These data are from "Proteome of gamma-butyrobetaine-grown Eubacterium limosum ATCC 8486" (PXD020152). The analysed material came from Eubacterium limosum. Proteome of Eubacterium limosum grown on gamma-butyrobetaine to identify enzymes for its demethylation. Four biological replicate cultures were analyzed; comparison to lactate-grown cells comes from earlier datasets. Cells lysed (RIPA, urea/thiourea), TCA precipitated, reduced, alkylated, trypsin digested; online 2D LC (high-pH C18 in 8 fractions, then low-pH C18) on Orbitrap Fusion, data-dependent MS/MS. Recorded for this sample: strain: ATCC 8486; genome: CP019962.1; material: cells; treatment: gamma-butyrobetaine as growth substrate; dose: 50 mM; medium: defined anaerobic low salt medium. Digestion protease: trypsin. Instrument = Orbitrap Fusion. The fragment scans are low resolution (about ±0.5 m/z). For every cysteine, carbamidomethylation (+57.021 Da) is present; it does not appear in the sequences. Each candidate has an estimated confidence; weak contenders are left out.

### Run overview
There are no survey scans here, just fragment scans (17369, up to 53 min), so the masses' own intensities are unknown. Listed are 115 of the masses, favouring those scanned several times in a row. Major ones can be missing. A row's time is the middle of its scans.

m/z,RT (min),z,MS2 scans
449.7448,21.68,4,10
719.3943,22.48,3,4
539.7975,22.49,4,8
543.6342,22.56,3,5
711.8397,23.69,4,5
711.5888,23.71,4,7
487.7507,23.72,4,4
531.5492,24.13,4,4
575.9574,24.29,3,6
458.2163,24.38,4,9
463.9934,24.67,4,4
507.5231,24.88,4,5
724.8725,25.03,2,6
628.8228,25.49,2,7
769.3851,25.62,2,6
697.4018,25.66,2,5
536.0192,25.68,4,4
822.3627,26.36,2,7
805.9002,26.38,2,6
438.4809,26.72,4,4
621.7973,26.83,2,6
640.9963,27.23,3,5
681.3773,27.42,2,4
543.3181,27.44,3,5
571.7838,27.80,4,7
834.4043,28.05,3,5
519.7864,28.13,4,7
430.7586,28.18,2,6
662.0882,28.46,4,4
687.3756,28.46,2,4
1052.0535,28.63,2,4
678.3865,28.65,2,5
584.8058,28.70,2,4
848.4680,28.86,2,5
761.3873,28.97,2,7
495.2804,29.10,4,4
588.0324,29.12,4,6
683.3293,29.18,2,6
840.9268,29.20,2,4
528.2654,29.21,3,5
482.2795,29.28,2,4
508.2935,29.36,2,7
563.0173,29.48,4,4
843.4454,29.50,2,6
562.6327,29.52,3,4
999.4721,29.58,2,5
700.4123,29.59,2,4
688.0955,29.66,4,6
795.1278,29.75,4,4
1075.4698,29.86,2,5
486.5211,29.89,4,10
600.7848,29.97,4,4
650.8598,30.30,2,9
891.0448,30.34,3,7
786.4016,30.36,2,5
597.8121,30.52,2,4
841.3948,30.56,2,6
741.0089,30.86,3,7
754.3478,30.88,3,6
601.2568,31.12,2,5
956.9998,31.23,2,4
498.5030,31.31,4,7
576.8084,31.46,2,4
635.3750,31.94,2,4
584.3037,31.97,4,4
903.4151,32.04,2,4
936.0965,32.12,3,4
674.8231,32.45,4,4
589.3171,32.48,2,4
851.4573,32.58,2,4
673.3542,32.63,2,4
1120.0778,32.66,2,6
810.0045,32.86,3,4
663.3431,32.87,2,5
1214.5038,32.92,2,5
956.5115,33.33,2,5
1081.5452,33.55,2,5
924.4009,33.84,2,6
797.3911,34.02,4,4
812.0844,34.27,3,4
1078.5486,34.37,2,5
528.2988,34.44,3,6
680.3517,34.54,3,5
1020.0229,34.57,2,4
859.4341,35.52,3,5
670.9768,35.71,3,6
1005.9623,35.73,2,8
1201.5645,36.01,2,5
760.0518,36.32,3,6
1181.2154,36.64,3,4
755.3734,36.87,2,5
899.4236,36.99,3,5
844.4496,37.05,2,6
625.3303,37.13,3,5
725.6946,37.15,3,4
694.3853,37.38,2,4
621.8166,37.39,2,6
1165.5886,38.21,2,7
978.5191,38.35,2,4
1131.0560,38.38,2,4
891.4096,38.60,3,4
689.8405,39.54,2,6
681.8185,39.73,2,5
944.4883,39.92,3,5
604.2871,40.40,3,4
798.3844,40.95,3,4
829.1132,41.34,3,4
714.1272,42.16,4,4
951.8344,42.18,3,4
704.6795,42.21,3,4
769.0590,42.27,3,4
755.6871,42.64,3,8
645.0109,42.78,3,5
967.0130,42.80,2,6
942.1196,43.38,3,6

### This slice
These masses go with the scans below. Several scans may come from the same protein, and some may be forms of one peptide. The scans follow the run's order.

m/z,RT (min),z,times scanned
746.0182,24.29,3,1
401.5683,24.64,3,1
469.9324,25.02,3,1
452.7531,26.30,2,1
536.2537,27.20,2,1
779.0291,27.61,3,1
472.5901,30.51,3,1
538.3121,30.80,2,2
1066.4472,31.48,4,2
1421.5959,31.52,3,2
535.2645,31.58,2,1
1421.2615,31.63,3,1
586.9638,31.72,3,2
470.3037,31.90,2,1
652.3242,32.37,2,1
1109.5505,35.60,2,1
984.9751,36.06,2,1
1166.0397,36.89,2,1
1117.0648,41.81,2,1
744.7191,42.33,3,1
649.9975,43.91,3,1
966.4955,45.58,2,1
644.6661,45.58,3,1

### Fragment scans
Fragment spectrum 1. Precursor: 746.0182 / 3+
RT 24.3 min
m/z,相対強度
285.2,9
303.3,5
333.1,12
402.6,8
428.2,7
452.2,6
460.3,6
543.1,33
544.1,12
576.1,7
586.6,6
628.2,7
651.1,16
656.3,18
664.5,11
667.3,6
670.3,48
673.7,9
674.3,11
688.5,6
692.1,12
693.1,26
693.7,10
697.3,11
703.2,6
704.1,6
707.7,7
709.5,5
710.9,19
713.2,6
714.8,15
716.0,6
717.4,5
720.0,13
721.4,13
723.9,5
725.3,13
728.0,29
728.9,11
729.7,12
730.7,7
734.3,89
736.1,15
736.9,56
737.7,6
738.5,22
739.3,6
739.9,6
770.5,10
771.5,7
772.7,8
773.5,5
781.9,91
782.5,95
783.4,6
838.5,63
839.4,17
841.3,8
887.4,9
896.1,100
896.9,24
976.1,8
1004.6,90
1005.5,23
Assignment: EVGCDLSENTIVDEKDEKR, firm
Protein: Phosphate butyryltransferase (B2M23_11875, A0AAC9QV64)
Explained peaks:
285.2	y_2-H2O
303.3	y_2
428.2	b_4-H2O
460.3	y_7++
543.1	b_5-H2O
544.1	b_5-H2O isotope
656.3	b_6-H2O
670.3	y_17+++
673.7	y_11++
674.3	b_6
738.5	y_12++
838.5	y_14++
896.1	y_15++
976.1	y_16++
1004.6	y_17++

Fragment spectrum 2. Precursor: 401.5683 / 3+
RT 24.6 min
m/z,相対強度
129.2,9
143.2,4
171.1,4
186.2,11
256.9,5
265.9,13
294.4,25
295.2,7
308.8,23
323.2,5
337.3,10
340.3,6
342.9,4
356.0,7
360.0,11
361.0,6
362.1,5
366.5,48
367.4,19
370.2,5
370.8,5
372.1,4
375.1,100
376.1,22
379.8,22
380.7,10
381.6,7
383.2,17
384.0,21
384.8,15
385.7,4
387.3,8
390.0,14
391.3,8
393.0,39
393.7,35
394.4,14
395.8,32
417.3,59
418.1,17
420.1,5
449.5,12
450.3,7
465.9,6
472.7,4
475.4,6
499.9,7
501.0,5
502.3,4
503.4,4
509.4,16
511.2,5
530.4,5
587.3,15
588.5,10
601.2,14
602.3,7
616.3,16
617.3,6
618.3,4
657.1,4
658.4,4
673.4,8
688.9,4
Assignment: GKPYGLGIGVNK, firm
Protein: ATP-binding cassette domain-containing protein (PTZ04_09440, A0ABT5UNF9)
Explained peaks:
186.2	b_2
294.4	y_6++
308.8	b_6++
337.3	b_7++
360.0	y_3
395.8	parent-H2O+++
417.3	y_4
418.1	y_4 isotope
509.4	y_10++
530.4	y_5
587.3	y_6
616.3	b_6
617.3	b_6 isotope
673.4	b_7

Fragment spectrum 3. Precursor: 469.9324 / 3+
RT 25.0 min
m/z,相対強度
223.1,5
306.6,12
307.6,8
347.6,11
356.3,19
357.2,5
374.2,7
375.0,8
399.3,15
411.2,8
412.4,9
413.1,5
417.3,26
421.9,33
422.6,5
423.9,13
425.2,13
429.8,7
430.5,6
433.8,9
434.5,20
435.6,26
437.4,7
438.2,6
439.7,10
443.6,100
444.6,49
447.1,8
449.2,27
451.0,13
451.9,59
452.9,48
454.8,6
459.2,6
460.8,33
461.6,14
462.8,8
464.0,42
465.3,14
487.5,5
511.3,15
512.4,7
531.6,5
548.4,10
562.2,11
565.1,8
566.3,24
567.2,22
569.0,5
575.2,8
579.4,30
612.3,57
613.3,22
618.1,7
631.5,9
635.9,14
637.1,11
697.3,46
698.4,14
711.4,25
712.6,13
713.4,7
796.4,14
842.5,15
Assignment: HLTTLMVTHNLK, firm
Protein: ATP-binding cassette domain-containing protein (PTZ04_09440, A0ABT5UNF9)
Explained peaks:
223.1	a_2
306.6	y_5++
356.3	y_6++
374.2	y_3
421.9	y_7++
425.2	a_4
449.2	b_8++
464.0	parent-H2O+++
511.3	y_4
512.4	y_4 isotope
548.4	b_5-H2O
566.3	b_5
579.4	y_10++
612.3	y_5
613.3	y_5 isotope
631.5	b_11++
635.9	y_11++
697.3	b_6
698.4	b_6 isotope
711.4	y_6
712.6	y_6 isotope
796.4	b_7
842.5	y_7

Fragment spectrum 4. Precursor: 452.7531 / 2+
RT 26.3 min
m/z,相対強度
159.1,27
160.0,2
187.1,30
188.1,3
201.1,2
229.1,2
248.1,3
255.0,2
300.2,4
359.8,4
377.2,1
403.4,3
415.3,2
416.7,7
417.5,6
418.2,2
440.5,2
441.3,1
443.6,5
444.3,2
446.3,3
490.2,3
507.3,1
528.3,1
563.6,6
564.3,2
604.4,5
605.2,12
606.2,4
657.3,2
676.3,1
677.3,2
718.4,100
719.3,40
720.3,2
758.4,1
Assignment: SVLDLETK, firm
Protein: HDIG domain-containing protein (B2M23_12530, A0AAC9QV76)
Explained peaks:
159.1	a_2
187.1	b_2
248.1	y_2
300.2	b_3
359.8	y_6++
490.2	y_4
605.2	y_5
606.2	y_5 isotope
657.3	b_6
718.4	y_6
719.3	y_6 isotope
758.4	b_7

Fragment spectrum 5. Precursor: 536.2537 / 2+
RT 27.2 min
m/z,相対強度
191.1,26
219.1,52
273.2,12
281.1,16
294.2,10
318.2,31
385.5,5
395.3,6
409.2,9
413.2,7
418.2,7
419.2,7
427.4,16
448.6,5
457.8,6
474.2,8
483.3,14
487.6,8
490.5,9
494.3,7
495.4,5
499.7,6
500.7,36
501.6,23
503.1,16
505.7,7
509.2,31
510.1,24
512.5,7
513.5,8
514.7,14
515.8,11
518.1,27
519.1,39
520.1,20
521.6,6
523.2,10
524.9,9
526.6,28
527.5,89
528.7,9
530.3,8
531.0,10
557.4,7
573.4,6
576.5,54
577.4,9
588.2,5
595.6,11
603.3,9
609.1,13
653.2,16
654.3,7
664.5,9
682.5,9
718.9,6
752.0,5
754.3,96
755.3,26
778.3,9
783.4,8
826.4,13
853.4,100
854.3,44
Assignment: AFVTDEDFK, firm
Protein: Deoxyribose-phosphate aldolase (deoC, A0ABT5UJQ9)
Explained peaks:
191.1	a_2
219.1	b_2
294.2	y_2
318.2	b_3
409.2	y_3
418.2	y_7-H2O++
419.2	b_4
427.4	y_7++
500.7	y_8++
527.5	parent-H2O++
653.2	y_5
654.3	y_5 isotope
754.3	y_6
755.3	y_6 isotope
778.3	b_7
853.4	y_7
854.3	y_7 isotope

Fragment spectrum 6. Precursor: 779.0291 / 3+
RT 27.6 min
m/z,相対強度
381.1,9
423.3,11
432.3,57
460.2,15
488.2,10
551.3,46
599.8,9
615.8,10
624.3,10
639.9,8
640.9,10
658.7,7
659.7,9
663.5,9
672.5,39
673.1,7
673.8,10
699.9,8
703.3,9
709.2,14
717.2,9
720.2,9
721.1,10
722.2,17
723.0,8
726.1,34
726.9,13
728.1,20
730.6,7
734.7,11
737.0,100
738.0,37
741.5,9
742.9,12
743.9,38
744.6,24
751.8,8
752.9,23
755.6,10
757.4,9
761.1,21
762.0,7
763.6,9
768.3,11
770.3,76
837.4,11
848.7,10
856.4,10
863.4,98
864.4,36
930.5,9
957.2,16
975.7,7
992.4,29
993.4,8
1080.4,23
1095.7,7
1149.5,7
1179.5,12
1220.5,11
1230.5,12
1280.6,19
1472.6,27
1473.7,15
Assignment: AVASHGYGICVDIEPQSQM[Oxidation]EK, good
Protein: HDIG domain-containing protein (B2M23_12530, A0AAC9QV76)
Explained peaks:
423.3	y_3
432.3	y_7++
551.3	y_4
615.8	b_12++
663.5	b_13-H2O++
672.5	b_13++
728.1	b_14-H2O++
737.0	b_14++
755.6	y_20+++
856.4	b_9
863.4	y_7
864.4	y_7 isotope
957.2	b_18++
992.4	y_8
993.4	y_8 isotope
1220.5	y_10
1230.5	b_12
1472.6	b_14
1473.7	b_14 isotope

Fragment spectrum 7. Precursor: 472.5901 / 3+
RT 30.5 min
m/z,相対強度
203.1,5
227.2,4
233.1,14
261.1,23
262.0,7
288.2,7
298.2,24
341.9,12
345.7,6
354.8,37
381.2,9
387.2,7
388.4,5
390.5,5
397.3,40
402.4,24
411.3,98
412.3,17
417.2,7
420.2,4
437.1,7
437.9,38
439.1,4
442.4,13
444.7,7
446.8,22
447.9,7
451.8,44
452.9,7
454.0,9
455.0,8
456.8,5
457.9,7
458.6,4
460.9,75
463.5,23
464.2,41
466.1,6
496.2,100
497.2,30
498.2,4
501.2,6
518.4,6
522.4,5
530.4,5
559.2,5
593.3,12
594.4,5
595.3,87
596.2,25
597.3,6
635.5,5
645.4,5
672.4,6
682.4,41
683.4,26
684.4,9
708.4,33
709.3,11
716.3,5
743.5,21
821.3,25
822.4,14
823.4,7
Assignment: TVHALADLVDYAK, firm
Protein: Cupin (B2M23_10435, A0AAC9QUI4)
Explained peaks:
298.2	y_5++
354.8	y_6++ or b_7++
381.2	y_3
402.4	b_8-H2O++
411.3	b_8++
451.8	b_9-H2O++
460.9	b_9++
496.2	y_4
497.2	y_4 isotope
518.4	b_10++
522.4	b_5
593.3	b_6
594.4	b_6 isotope
595.3	y_5
596.2	y_5 isotope
635.5	b_12++
708.4	y_6 or b_7
821.3	b_8
822.4	b_8 isotope

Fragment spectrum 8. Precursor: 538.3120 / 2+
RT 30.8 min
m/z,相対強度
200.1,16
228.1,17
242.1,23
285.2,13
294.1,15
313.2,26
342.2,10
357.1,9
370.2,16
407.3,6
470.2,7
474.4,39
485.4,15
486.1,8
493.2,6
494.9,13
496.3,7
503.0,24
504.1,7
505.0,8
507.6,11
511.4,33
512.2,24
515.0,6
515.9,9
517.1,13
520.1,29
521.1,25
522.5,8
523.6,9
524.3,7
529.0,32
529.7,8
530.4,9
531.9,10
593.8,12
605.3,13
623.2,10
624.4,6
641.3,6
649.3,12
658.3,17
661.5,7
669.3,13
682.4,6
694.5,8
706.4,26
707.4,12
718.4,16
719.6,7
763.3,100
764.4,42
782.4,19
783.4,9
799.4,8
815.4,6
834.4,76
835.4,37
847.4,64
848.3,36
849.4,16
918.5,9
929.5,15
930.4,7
Assignment: AGIAGGEILFK, firm
Protein: ABC transporter ATP-binding protein (B2M23_02595, A0AAC9W220)
Explained peaks:
242.1	b_3
285.2	a_4
294.1	y_2
313.2	b_4
342.2	a_5
370.2	b_5
407.3	y_3
474.4	y_9++
529.0	parent-H2O++
641.3	a_8
649.3	y_5
669.3	b_8
706.4	y_6
707.4	y_6 isotope
763.3	y_7
764.4	y_7 isotope
782.4	b_9
783.4	b_9 isotope
834.4	y_8
835.4	y_8 isotope
929.5	b_10

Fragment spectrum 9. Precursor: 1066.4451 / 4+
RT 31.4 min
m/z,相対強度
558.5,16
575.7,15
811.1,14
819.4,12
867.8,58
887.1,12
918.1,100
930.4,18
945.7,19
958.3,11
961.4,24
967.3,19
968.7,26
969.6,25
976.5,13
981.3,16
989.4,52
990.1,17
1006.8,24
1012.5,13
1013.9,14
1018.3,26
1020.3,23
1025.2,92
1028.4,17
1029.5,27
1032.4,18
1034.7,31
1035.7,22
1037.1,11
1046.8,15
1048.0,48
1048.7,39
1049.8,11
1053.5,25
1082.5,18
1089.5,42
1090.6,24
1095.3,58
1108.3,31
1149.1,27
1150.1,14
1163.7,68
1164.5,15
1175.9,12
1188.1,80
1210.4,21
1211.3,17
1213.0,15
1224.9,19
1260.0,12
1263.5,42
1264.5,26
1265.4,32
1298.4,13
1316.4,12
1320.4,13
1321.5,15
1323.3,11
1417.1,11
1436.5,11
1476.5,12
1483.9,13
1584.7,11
Assignment: ESQETQDYN[Deamidated]DSPVEDAEFEDVTDENVEVGEEVDEDKK, speculative / ESQ[Deamidated]ETQDYNDSPVEDAEFEDVTDENVEVGEEVDEDKK, speculative / ESQETQDYNDSPVEDAEFEDVTDEN[Deamidated]VEVGEEVDEDKK, speculative / ESQETQ[Deamidated]DYNDSPVEDAEFEDVTDENVEVGEEVDEDKK, speculative
Protein: Preprotein translocase subunit YajC (yajC, A0AAC9QTP5), if the peptide is right
Explained peaks for the first candidate:
918.1	y_16++
981.3	b_8
989.4	y_26+++
1018.3	y_27+++
1025.2	y_18++
1034.7	b_18-H2O++
1089.5	y_19++
1108.3	b_19++
1263.5	y_22++
1265.4	b_22++
1298.4	b_11
1320.4	y_23++
1323.3	b_23++
1584.7	y_28++

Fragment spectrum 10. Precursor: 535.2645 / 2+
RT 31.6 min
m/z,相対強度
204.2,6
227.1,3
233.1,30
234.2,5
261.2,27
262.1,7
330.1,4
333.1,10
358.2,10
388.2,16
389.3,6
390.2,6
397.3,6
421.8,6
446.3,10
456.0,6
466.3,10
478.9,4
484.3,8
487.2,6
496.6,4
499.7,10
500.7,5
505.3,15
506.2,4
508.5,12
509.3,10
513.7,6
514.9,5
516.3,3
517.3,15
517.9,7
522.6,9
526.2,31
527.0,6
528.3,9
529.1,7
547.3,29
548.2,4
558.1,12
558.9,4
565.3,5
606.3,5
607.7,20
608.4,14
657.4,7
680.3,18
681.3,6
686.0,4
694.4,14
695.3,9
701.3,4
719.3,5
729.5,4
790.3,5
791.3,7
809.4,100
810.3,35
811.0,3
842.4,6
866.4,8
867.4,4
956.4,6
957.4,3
Assignment: LFEDVFDGK, firm
Protein: Uroporphyrinogen decarboxylase family protein (PTZ04_03050, A0ABT5UJY9)
Explained peaks:
204.2	y_2
233.1	a_2
261.2	b_2
390.2	b_3
466.3	y_4
487.2	b_4-H2O
505.3	b_4
506.2	b_4 isotope
526.2	parent-H2O++
547.3	y_5-H2O
565.3	y_5
680.3	y_6
681.3	y_6 isotope
791.3	y_7-H2O
809.4	y_7
810.3	y_7 isotope
866.4	b_7
867.4	b_7 isotope
956.4	y_8
957.4	y_8 isotope

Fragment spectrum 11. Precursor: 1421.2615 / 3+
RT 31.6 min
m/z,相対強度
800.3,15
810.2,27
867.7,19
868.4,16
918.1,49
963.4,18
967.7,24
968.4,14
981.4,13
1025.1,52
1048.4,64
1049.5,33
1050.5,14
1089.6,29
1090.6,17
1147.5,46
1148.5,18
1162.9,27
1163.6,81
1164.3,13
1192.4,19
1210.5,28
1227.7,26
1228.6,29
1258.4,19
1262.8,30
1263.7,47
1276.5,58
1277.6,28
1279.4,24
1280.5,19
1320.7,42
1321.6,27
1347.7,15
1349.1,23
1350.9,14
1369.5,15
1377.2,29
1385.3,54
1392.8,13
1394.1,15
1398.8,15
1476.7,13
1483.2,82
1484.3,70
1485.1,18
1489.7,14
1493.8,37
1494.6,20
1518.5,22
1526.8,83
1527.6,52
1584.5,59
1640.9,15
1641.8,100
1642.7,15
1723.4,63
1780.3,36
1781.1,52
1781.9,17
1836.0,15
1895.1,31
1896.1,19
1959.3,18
Assignment: ESQETQDYNDSPVEDAEFEDVTDENVEVGEEVDEDKK, firm
Protein: Preprotein translocase subunit YajC (yajC, A0AAC9QTP5)
Explained peaks:
800.3	b_7-H2O
867.7	y_15++
963.4	b_8-H2O
967.7	y_17++
981.4	b_8
1025.1	y_18++
1048.4	y_9
1049.5	y_9 isotope
1089.6	y_19++
1147.5	y_10
1148.5	y_10 isotope
1162.9	y_20++
1192.4	b_10-H2O
1210.5	b_10
1227.7	y_21++
1276.5	y_11
1277.6	y_11 isotope
1279.4	b_11-H2O
1320.7	y_23++
1385.3	y_24++
1483.2	y_26++
1489.7	y_13
1493.8	b_26++ or b_13
1526.8	y_27++
1584.5	y_28++
1780.3	y_31++
1895.1	y_33++
1959.3	y_34++

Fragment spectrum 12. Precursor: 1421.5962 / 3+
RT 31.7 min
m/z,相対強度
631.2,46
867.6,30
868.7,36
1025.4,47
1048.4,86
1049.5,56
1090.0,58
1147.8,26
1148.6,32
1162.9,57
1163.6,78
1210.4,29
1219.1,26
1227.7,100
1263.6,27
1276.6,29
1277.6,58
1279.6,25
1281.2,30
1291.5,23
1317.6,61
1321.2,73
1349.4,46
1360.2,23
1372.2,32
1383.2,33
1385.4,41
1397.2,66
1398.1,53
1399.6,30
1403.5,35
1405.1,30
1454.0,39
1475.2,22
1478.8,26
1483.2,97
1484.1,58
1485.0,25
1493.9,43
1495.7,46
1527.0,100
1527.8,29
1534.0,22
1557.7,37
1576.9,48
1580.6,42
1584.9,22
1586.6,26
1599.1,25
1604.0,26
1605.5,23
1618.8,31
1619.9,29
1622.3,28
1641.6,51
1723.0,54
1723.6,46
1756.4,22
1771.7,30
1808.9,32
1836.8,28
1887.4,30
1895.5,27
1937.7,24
Relative to scan 11, this peptide measures about 1.00 Da heavier. Recurring here: scan 11's y_11, y_18++, y_19++, y_23++, y_24++, y_27++, y_28++ and y_33++.
Assignment: ESQETQDYNDSPVEDAEFEDVTDEN[Deamidated]VEVGEEVDEDKK, fair
Protein: Preprotein translocase subunit YajC (yajC, A0AAC9QTP5), if the peptide is right
Explained peaks:
1025.4	y_18++
1048.4	y_9
1049.5	y_9 isotope
1090.0	y_19++
1147.8	y_10
1163.6	y_20++
1210.4	b_10
1219.1	y_21-H2O++
1263.6	y_22++
1276.6	y_11
1279.6	b_11-H2O
1321.2	y_23++
1385.4	y_24++
1527.0	y_27++
1584.9	y_28++
1599.1	b_28-H2O++
1641.6	y_29++
1723.0	y_30++
1771.7	y_31-H2O++
1895.5	y_33++
1937.7	b_17

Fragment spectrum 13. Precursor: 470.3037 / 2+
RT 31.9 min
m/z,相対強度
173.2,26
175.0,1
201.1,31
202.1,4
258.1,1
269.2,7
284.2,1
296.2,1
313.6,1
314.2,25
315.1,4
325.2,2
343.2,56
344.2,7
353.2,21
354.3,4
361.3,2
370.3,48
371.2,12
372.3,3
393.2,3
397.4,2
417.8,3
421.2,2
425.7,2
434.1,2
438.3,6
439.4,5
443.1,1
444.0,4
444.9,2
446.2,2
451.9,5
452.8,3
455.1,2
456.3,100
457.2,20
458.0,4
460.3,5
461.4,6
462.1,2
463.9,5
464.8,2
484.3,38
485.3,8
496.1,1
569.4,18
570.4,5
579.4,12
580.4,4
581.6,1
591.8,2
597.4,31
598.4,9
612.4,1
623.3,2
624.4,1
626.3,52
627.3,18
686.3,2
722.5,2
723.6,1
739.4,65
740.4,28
Assignment: SILGILPAR, firm
Protein: ABC transporter ATP-binding protein (B2M23_02595, A0AAC9W220)
Explained peaks:
173.2	a_2
201.1	b_2
314.2	b_3
343.2	y_3
353.2	b_4-H2O
354.3	b_4-H2O isotope
370.3	y_7++
371.2	b_4
372.3	b_4 isotope
438.3	y_4-H2O
456.3	y_4
457.2	y_4 isotope
461.4	parent-H2O++
484.3	b_5
485.3	b_5 isotope
569.4	y_5
570.4	y_5 isotope
579.4	b_6-H2O
580.4	b_6-H2O isotope
597.4	b_6
598.4	b_6 isotope
626.3	y_6
627.3	y_6 isotope
739.4	y_7
740.4	y_7 isotope

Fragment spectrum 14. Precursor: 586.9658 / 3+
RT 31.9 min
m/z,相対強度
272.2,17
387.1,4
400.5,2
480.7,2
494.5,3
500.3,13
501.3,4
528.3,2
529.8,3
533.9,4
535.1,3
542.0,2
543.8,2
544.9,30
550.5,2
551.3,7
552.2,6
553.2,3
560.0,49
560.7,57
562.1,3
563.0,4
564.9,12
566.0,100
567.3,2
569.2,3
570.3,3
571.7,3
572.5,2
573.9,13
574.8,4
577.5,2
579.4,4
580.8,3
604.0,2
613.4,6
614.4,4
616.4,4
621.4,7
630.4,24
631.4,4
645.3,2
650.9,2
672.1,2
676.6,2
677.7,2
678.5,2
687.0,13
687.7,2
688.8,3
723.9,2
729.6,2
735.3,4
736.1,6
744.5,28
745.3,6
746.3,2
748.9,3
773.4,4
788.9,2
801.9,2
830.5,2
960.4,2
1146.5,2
Assignment: ISDTHYAATWLLDPR, good
Protein: ABC transporter ATP-binding protein (B2M23_02595, A0AAC9W220)
Explained peaks:
272.2	y_2
387.1	y_3
500.3	y_4
501.3	y_4 isotope
564.9	b_10-H2O++
573.9	b_10++
613.4	y_5
630.4	b_11++
672.1	y_11++
687.0	b_12++
744.5	b_13++
960.4	b_9
1146.5	b_10

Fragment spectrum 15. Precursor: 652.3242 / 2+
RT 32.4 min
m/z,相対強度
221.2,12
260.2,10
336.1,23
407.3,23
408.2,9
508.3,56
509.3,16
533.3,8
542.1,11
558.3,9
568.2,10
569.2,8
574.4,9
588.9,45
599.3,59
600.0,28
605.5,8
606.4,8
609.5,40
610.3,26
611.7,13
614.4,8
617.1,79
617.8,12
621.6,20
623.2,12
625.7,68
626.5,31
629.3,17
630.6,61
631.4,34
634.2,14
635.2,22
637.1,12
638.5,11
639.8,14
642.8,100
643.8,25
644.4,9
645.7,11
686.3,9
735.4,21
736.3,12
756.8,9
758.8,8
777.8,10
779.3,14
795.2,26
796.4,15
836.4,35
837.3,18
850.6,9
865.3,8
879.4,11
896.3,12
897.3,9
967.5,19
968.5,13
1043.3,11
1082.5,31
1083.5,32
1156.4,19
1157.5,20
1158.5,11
Assignment: GYDMTNITFIK with an M+1 precursor, firm
Protein: Alkyl sulfatase dimerization domain-containing protein (PTZ04_08395, A0ABT5UND5)
Explained peaks:
221.2	b_2
260.2	y_2
336.1	b_3
407.3	y_3
508.3	y_4
509.3	y_4 isotope
568.2	b_5
614.4	y_10-H2O++
642.8	parent-H2O++
735.4	y_6
736.3	y_6 isotope
795.2	b_7
796.4	b_7 isotope
836.4	y_7
837.3	y_7 isotope
879.4	b_8-NH3
896.3	b_8
967.5	y_8
968.5	y_8 isotope
1043.3	b_9
1082.5	y_9
1156.4	b_10

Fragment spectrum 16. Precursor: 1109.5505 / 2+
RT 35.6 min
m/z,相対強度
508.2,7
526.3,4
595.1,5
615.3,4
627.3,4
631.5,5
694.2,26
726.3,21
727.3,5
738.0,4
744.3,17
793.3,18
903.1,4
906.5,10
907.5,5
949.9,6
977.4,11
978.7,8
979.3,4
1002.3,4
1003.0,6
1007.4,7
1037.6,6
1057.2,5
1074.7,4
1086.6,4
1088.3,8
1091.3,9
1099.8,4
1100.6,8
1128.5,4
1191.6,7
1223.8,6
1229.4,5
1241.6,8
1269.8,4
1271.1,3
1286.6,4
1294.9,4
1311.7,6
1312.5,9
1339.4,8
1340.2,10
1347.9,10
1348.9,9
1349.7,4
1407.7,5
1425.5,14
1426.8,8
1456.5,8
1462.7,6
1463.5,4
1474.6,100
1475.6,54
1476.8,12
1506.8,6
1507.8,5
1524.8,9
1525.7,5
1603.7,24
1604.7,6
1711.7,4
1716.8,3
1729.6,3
Assignment: DVSLSLEPGETLAIVGESGCGK, firm
Protein: ABC transporter ATP-binding protein (B2M23_02595, A0AAC9W220)
Explained peaks:
508.2	y_5
615.3	b_6
694.2	y_7
726.3	b_7-H2O
727.3	b_7-H2O isotope
738.0	y_15++
744.3	b_7
793.3	y_8
906.5	y_9
907.5	y_9 isotope
977.4	y_10
1128.5	b_11
1191.6	y_12
1241.6	b_12
1407.7	b_14-H2O
1474.6	y_15
1475.6	y_15 isotope
1506.8	b_15-H2O
1507.8	b_15-H2O isotope
1524.8	b_15
1525.7	b_15 isotope
1603.7	y_16
1604.7	y_16 isotope
1716.8	y_17

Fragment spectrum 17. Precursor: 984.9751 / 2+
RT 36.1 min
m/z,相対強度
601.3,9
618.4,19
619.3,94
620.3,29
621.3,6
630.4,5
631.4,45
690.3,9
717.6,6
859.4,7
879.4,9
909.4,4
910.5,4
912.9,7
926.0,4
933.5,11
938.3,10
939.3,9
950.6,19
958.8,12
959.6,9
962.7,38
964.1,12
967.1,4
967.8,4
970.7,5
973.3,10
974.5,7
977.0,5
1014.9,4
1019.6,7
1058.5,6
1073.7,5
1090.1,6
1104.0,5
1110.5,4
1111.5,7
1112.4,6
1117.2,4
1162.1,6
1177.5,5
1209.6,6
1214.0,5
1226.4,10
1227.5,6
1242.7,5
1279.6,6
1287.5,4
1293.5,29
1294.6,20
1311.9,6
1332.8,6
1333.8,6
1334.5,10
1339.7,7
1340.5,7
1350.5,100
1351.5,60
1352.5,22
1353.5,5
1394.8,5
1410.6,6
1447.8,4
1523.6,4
Assignment: NPYALAIDYEEAPPMFK, firm
Protein: ABC transporter ATP-binding protein (B2M23_02595, A0AAC9W220)
Explained peaks:
601.3	y_5-H2O
619.3	y_5
620.3	y_5 isotope
630.4	b_6
690.3	y_6
879.4	y_15++
1111.5	y_9
1112.4	y_9 isotope
1226.4	y_10
1227.5	y_10 isotope
1279.6	b_11
1339.7	y_11
1350.5	b_12
1351.5	b_12 isotope
1410.6	y_12
1447.8	b_13
1523.6	y_13

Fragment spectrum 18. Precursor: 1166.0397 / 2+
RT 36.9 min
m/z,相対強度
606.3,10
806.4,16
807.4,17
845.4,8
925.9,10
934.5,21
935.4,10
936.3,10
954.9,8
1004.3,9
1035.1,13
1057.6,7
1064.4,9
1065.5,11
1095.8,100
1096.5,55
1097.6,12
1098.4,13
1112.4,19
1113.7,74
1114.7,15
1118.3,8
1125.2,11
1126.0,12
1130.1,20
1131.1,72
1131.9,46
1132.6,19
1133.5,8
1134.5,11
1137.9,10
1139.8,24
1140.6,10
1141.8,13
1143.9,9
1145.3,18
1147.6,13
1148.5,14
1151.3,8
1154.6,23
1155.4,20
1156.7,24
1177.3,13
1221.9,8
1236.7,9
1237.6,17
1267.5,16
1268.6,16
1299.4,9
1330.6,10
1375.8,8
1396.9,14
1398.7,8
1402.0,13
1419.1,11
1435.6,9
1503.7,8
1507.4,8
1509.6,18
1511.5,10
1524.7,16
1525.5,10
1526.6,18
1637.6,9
Assignment: YLCADALEQLGYQAESGTWR, good
Protein: Alkyl sulfatase dimerization domain-containing protein (PTZ04_08395, A0ABT5UND5)
Explained peaks:
606.3	y_5
806.4	y_7
807.4	b_7
934.5	y_8
935.4	y_8 isotope
936.3	b_8
1064.4	b_9
1154.6	y_10
1155.4	y_10 isotope
1267.5	y_11
1268.6	y_11 isotope
1524.7	y_13
1525.5	y_13 isotope
1637.6	y_14

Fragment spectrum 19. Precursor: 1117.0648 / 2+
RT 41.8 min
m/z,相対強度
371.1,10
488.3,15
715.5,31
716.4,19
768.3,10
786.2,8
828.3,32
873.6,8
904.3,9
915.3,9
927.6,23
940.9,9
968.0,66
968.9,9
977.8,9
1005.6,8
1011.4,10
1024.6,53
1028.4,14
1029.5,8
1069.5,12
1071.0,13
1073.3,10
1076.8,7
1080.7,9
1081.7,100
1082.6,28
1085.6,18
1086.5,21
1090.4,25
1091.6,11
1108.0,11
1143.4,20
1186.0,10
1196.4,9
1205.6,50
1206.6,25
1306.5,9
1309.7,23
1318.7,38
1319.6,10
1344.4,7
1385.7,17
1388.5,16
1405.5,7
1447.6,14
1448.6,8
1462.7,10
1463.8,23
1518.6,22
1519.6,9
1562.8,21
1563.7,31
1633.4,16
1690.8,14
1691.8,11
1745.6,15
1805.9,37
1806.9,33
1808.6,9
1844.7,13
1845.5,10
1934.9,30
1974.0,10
Assignment: NAIEN[Deamidated]GADEIDYVINIVELK, good
Protein: Deoxyribose-phosphate aldolase (deoC, A0ABT5UJQ9)
Explained peaks:
371.1	y_3-H2O
488.3	y_4
715.5	y_6
716.4	y_6 isotope
768.3	b_8-H2O
786.2	b_8
828.3	y_7
915.3	b_9
927.6	y_8
968.0	y_17++
1011.4	b_10-NH3
1024.6	y_18++
1028.4	b_10
1029.5	b_10 isotope
1090.4	y_9
1091.6	y_9 isotope
1108.0	parent-H2O++
1143.4	b_11
1205.6	y_10
1206.6	y_10 isotope
1306.5	b_12
1318.7	y_11
1319.6	y_11 isotope
1388.5	b_13-NH3
1405.5	b_13
1518.6	b_14
1519.6	b_14 isotope
1562.8	y_13
1690.8	y_15
1691.8	y_15 isotope
1745.6	b_16
1805.9	y_16
1806.9	y_16 isotope
1844.7	b_17
1845.5	b_17 isotope
1934.9	y_17
1974.0	b_18

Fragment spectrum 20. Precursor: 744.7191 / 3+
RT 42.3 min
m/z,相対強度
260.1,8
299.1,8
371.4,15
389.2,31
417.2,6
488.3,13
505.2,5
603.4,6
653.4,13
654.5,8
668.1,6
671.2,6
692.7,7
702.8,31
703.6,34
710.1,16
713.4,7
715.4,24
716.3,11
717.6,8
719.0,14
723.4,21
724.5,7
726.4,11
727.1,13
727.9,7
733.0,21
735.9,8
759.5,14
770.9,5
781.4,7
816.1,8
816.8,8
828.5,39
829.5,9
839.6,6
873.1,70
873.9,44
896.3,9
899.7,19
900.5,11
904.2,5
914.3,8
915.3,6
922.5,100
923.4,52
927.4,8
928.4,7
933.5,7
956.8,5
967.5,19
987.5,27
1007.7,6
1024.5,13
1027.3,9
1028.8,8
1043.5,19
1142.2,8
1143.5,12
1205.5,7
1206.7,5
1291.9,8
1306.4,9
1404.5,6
Relative to scan 19, the neutral mass is about 0.98 Da lighter. The peaks in common include that scan's y_4, y_6, y_7, y_8, y_10 and y_18++.
Assignment: NAIENGADEIDYVINIVELK, firm
Protein: Deoxyribose-phosphate aldolase (deoC, A0ABT5UJQ9)
Explained peaks:
260.1	y_2
299.1	b_3
389.2	y_3
488.3	y_4
505.2	b_10-H2O++
603.4	y_10++
653.4	b_12++
702.8	b_13++
715.4	y_6
716.3	y_6 isotope
759.5	b_14++
828.5	y_7
829.5	y_7 isotope
873.1	b_16++
896.3	b_9-H2O
914.3	b_9
915.3	b_9 isotope
922.5	b_17++
927.4	y_8
967.5	y_17++
1024.5	y_18++
1027.3	b_10
1043.5	b_19++
1205.5	y_10
1404.5	b_13

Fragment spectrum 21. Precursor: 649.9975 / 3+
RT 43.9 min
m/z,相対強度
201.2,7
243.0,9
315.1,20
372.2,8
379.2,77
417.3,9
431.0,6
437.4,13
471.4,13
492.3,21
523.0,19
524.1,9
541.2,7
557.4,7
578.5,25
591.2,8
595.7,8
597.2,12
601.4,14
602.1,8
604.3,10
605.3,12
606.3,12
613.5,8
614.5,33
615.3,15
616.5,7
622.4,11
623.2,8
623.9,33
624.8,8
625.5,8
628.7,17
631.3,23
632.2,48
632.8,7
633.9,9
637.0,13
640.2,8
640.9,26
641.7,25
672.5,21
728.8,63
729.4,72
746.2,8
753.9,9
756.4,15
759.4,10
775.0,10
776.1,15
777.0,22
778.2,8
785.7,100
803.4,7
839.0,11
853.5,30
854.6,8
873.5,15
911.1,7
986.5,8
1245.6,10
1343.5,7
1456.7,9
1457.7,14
Assignment: LEMDLGDVIEEVILGM[Oxidation]R, firm
Protein: HDIG domain-containing protein (B2M23_12530, A0AAC9QV76)
Explained peaks:
243.0	b_2
379.2	y_3
417.3	y_7++
437.4	b_8++
492.3	y_4
605.3	y_5
631.3	a_6
672.5	b_12++
728.8	b_13++
756.4	b_7-H2O
785.7	b_14++
853.5	y_15++
873.5	b_8
986.5	b_9
1343.5	b_12
1456.7	b_13

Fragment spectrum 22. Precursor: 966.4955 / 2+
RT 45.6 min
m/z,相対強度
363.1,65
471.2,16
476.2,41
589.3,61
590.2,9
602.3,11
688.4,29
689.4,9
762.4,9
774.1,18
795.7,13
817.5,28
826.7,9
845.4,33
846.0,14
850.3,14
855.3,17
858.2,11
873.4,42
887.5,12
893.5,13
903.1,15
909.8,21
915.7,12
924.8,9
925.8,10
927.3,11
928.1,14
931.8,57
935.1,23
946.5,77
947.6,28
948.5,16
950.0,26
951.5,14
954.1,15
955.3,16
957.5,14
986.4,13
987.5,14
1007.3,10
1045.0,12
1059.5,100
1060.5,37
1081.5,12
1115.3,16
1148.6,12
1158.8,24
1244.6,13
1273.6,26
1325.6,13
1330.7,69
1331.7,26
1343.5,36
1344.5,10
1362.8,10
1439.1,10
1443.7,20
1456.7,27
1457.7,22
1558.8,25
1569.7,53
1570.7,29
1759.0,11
Compared with scan 21, this peptide measures about 15.99 Da lighter. Shared peaks include that scan's b_8, b_9, b_12 and b_13. Moved by the same mass, divided by the ion's charge: that scan's y_3 to 363.1, y_4 to 476.2, y_5 to 589.3, y_15++ to 845.4.
Assignment: LEMDLGDVIEEVILGMR, firm
Protein: HDIG domain-containing protein (B2M23_12530, A0AAC9QV76)
Explained peaks:
363.1	y_3
471.2	b_4-H2O
476.2	y_4
589.3	y_5
590.2	y_5 isotope
602.3	b_5
688.4	y_6
689.4	y_6 isotope
817.5	y_7
845.4	y_15++
855.3	b_8-H2O
873.4	b_8
909.8	y_16++
946.5	y_8
947.6	y_8 isotope
957.5	parent-H2O++
986.4	b_9
1059.5	y_9
1060.5	y_9 isotope
1244.6	b_11
1273.6	y_11
1325.6	b_12-H2O
1330.7	y_12
1331.7	y_12 isotope
1343.5	b_12
1344.5	b_12 isotope
1443.7	y_13
1456.7	b_13
1457.7	b_13 isotope
1558.8	y_14
1569.7	b_14
1570.7	b_14 isotope

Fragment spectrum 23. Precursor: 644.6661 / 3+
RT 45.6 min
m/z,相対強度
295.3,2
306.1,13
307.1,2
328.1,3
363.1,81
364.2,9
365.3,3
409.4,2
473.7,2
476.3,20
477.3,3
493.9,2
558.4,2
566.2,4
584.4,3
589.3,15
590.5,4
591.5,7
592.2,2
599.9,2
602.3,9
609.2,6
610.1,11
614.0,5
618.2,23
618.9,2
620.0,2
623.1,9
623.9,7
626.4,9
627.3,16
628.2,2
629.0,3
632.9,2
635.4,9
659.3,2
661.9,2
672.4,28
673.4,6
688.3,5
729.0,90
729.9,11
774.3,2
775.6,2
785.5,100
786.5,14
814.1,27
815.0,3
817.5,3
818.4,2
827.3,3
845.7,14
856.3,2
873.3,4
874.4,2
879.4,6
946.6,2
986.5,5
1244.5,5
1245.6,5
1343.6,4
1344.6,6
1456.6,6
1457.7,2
Same neutral mass as scan 22, at another charge and at about the same time. Shared peaks include scan 22's b_13, y_3, y_4, y_5, y_6, y_7, y_8 and y_15++.
Assignment: LEMDLGDVIEEVILGMR, firm
Protein: HDIG domain-containing protein (B2M23_12530, A0AAC9QV76)
Explained peaks:
306.1	y_2
363.1	y_3
364.2	y_3 isotope
409.4	y_7++
476.3	y_4
477.3	y_4 isotope
493.9	b_9++
589.3	y_5
590.5	y_5 isotope
602.3	b_5
623.1	b_11++
659.3	b_6
672.4	b_12++
688.3	y_6
729.0	b_13++
774.3	b_7
785.5	b_14++
814.1	b_15++
817.5	y_7
818.4	y_7 isotope
845.7	y_15++
873.3	b_8
874.4	b_8 isotope
879.4	b_16++
946.6	y_8
986.5	b_9
1244.5	b_11
1343.6	b_12
1456.6	b_13
1457.7	b_13 isotope

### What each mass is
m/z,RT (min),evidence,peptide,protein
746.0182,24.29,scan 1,EVGCDLSENTIVDEKDEKR,Phosphate butyryltransferase (A0AAC9QV64)
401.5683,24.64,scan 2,GKPYGLGIGVNK,ATP-binding cassette domain-containing protein (A0ABT5UNF9)
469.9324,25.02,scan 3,HLTTLMVTHNLK,ATP-binding cassette domain-containing protein (A0ABT5UNF9)
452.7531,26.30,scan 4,SVLDLETK,HDIG domain-containing protein (A0AAC9QV76)
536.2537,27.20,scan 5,AFVTDEDFK,deoC
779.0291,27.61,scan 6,AVASHGYGICVDIEPQSQM[Oxidation]EK,HDIG domain-containing protein (A0AAC9QV76)
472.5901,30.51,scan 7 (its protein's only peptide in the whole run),TVHALADLVDYAK,Cupin (A0AAC9QUI4) (rests on one peptide)
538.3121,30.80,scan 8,AGIAGGEILFK,ABC transporter ATP-binding protein (A0AAC9W220)
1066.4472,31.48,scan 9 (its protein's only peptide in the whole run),ESQETQDYN[Deamidated]DSPVEDAEFEDVTDENVEVGEEVDEDKK (only a guess),"yajC, if the peptide is right (rests on one peptide)"
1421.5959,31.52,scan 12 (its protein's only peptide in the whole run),ESQETQDYNDSPVEDAEFEDVTDEN[Deamidated]VEVGEEVDEDKK (uncertain),"yajC, if the peptide is right (rests on one peptide)"
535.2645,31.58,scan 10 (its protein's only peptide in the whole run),LFEDVFDGK,Uroporphyrinogen decarboxylase family protein (A0ABT5UJY9) (rests on one peptide)
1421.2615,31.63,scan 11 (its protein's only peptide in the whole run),ESQETQDYNDSPVEDAEFEDVTDENVEVGEEVDEDKK,yajC (rests on one peptide)
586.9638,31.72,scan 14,ISDTHYAATWLLDPR,ABC transporter ATP-binding protein (A0AAC9W220)
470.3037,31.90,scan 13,SILGILPAR,ABC transporter ATP-binding protein (A0AAC9W220)
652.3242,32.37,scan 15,GYDMTNITFIK with an M+1 precursor,Alkyl sulfatase dimerization domain-containing protein (A0ABT5UND5)
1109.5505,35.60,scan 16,DVSLSLEPGETLAIVGESGCGK,ABC transporter ATP-binding protein (A0AAC9W220)
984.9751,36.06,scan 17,NPYALAIDYEEAPPMFK,ABC transporter ATP-binding protein (A0AAC9W220)
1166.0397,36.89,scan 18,YLCADALEQLGYQAESGTWR,Alkyl sulfatase dimerization domain-containing protein (A0ABT5UND5)
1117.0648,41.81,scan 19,NAIEN[Deamidated]GADEIDYVINIVELK,deoC
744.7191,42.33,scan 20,NAIENGADEIDYVINIVELK,deoC
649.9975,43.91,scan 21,LEMDLGDVIEEVILGM[Oxidation]R,HDIG domain-containing protein (A0AAC9QV76)
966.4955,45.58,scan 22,LEMDLGDVIEEVILGMR,HDIG domain-containing protein (A0AAC9QV76)
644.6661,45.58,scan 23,LEMDLGDVIEEVILGMR,HDIG domain-containing protein (A0AAC9QV76)

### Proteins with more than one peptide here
- Scans 2 and 3: 2 peptides of ATP-binding cassette domain-containing protein (PTZ04_09440, A0ABT5UNF9). These scans cover residues 116-127 and 205-216 of its 265 residues.
- Scans 4, 6, 21, 22 and 23: 3 peptides of HDIG domain-containing protein (B2M23_12530, A0AAC9QV76). These scans cover residues 86-106, 129-136 and 163-179 of its 193 residues.
- Scans 5, 19 and 20: 2 peptides of Deoxyribose-phosphate aldolase (deoC, A0ABT5UJQ9). These scans cover residues 20-28 and 85-104 of its 226 residues.
- Scans 8, 13, 14, 16 and 17: 5 peptides of ABC transporter ATP-binding protein (B2M23_02595, A0AAC9W220). These scans cover residues 26-47, 53-72 and 291-322 of its 344 residues.
- Scans 15 and 18: 2 peptides of Alkyl sulfatase dimerization domain-containing protein (PTZ04_08395, A0ABT5UND5). These scans cover residues 131-141 and 499-518 of its 659 residues.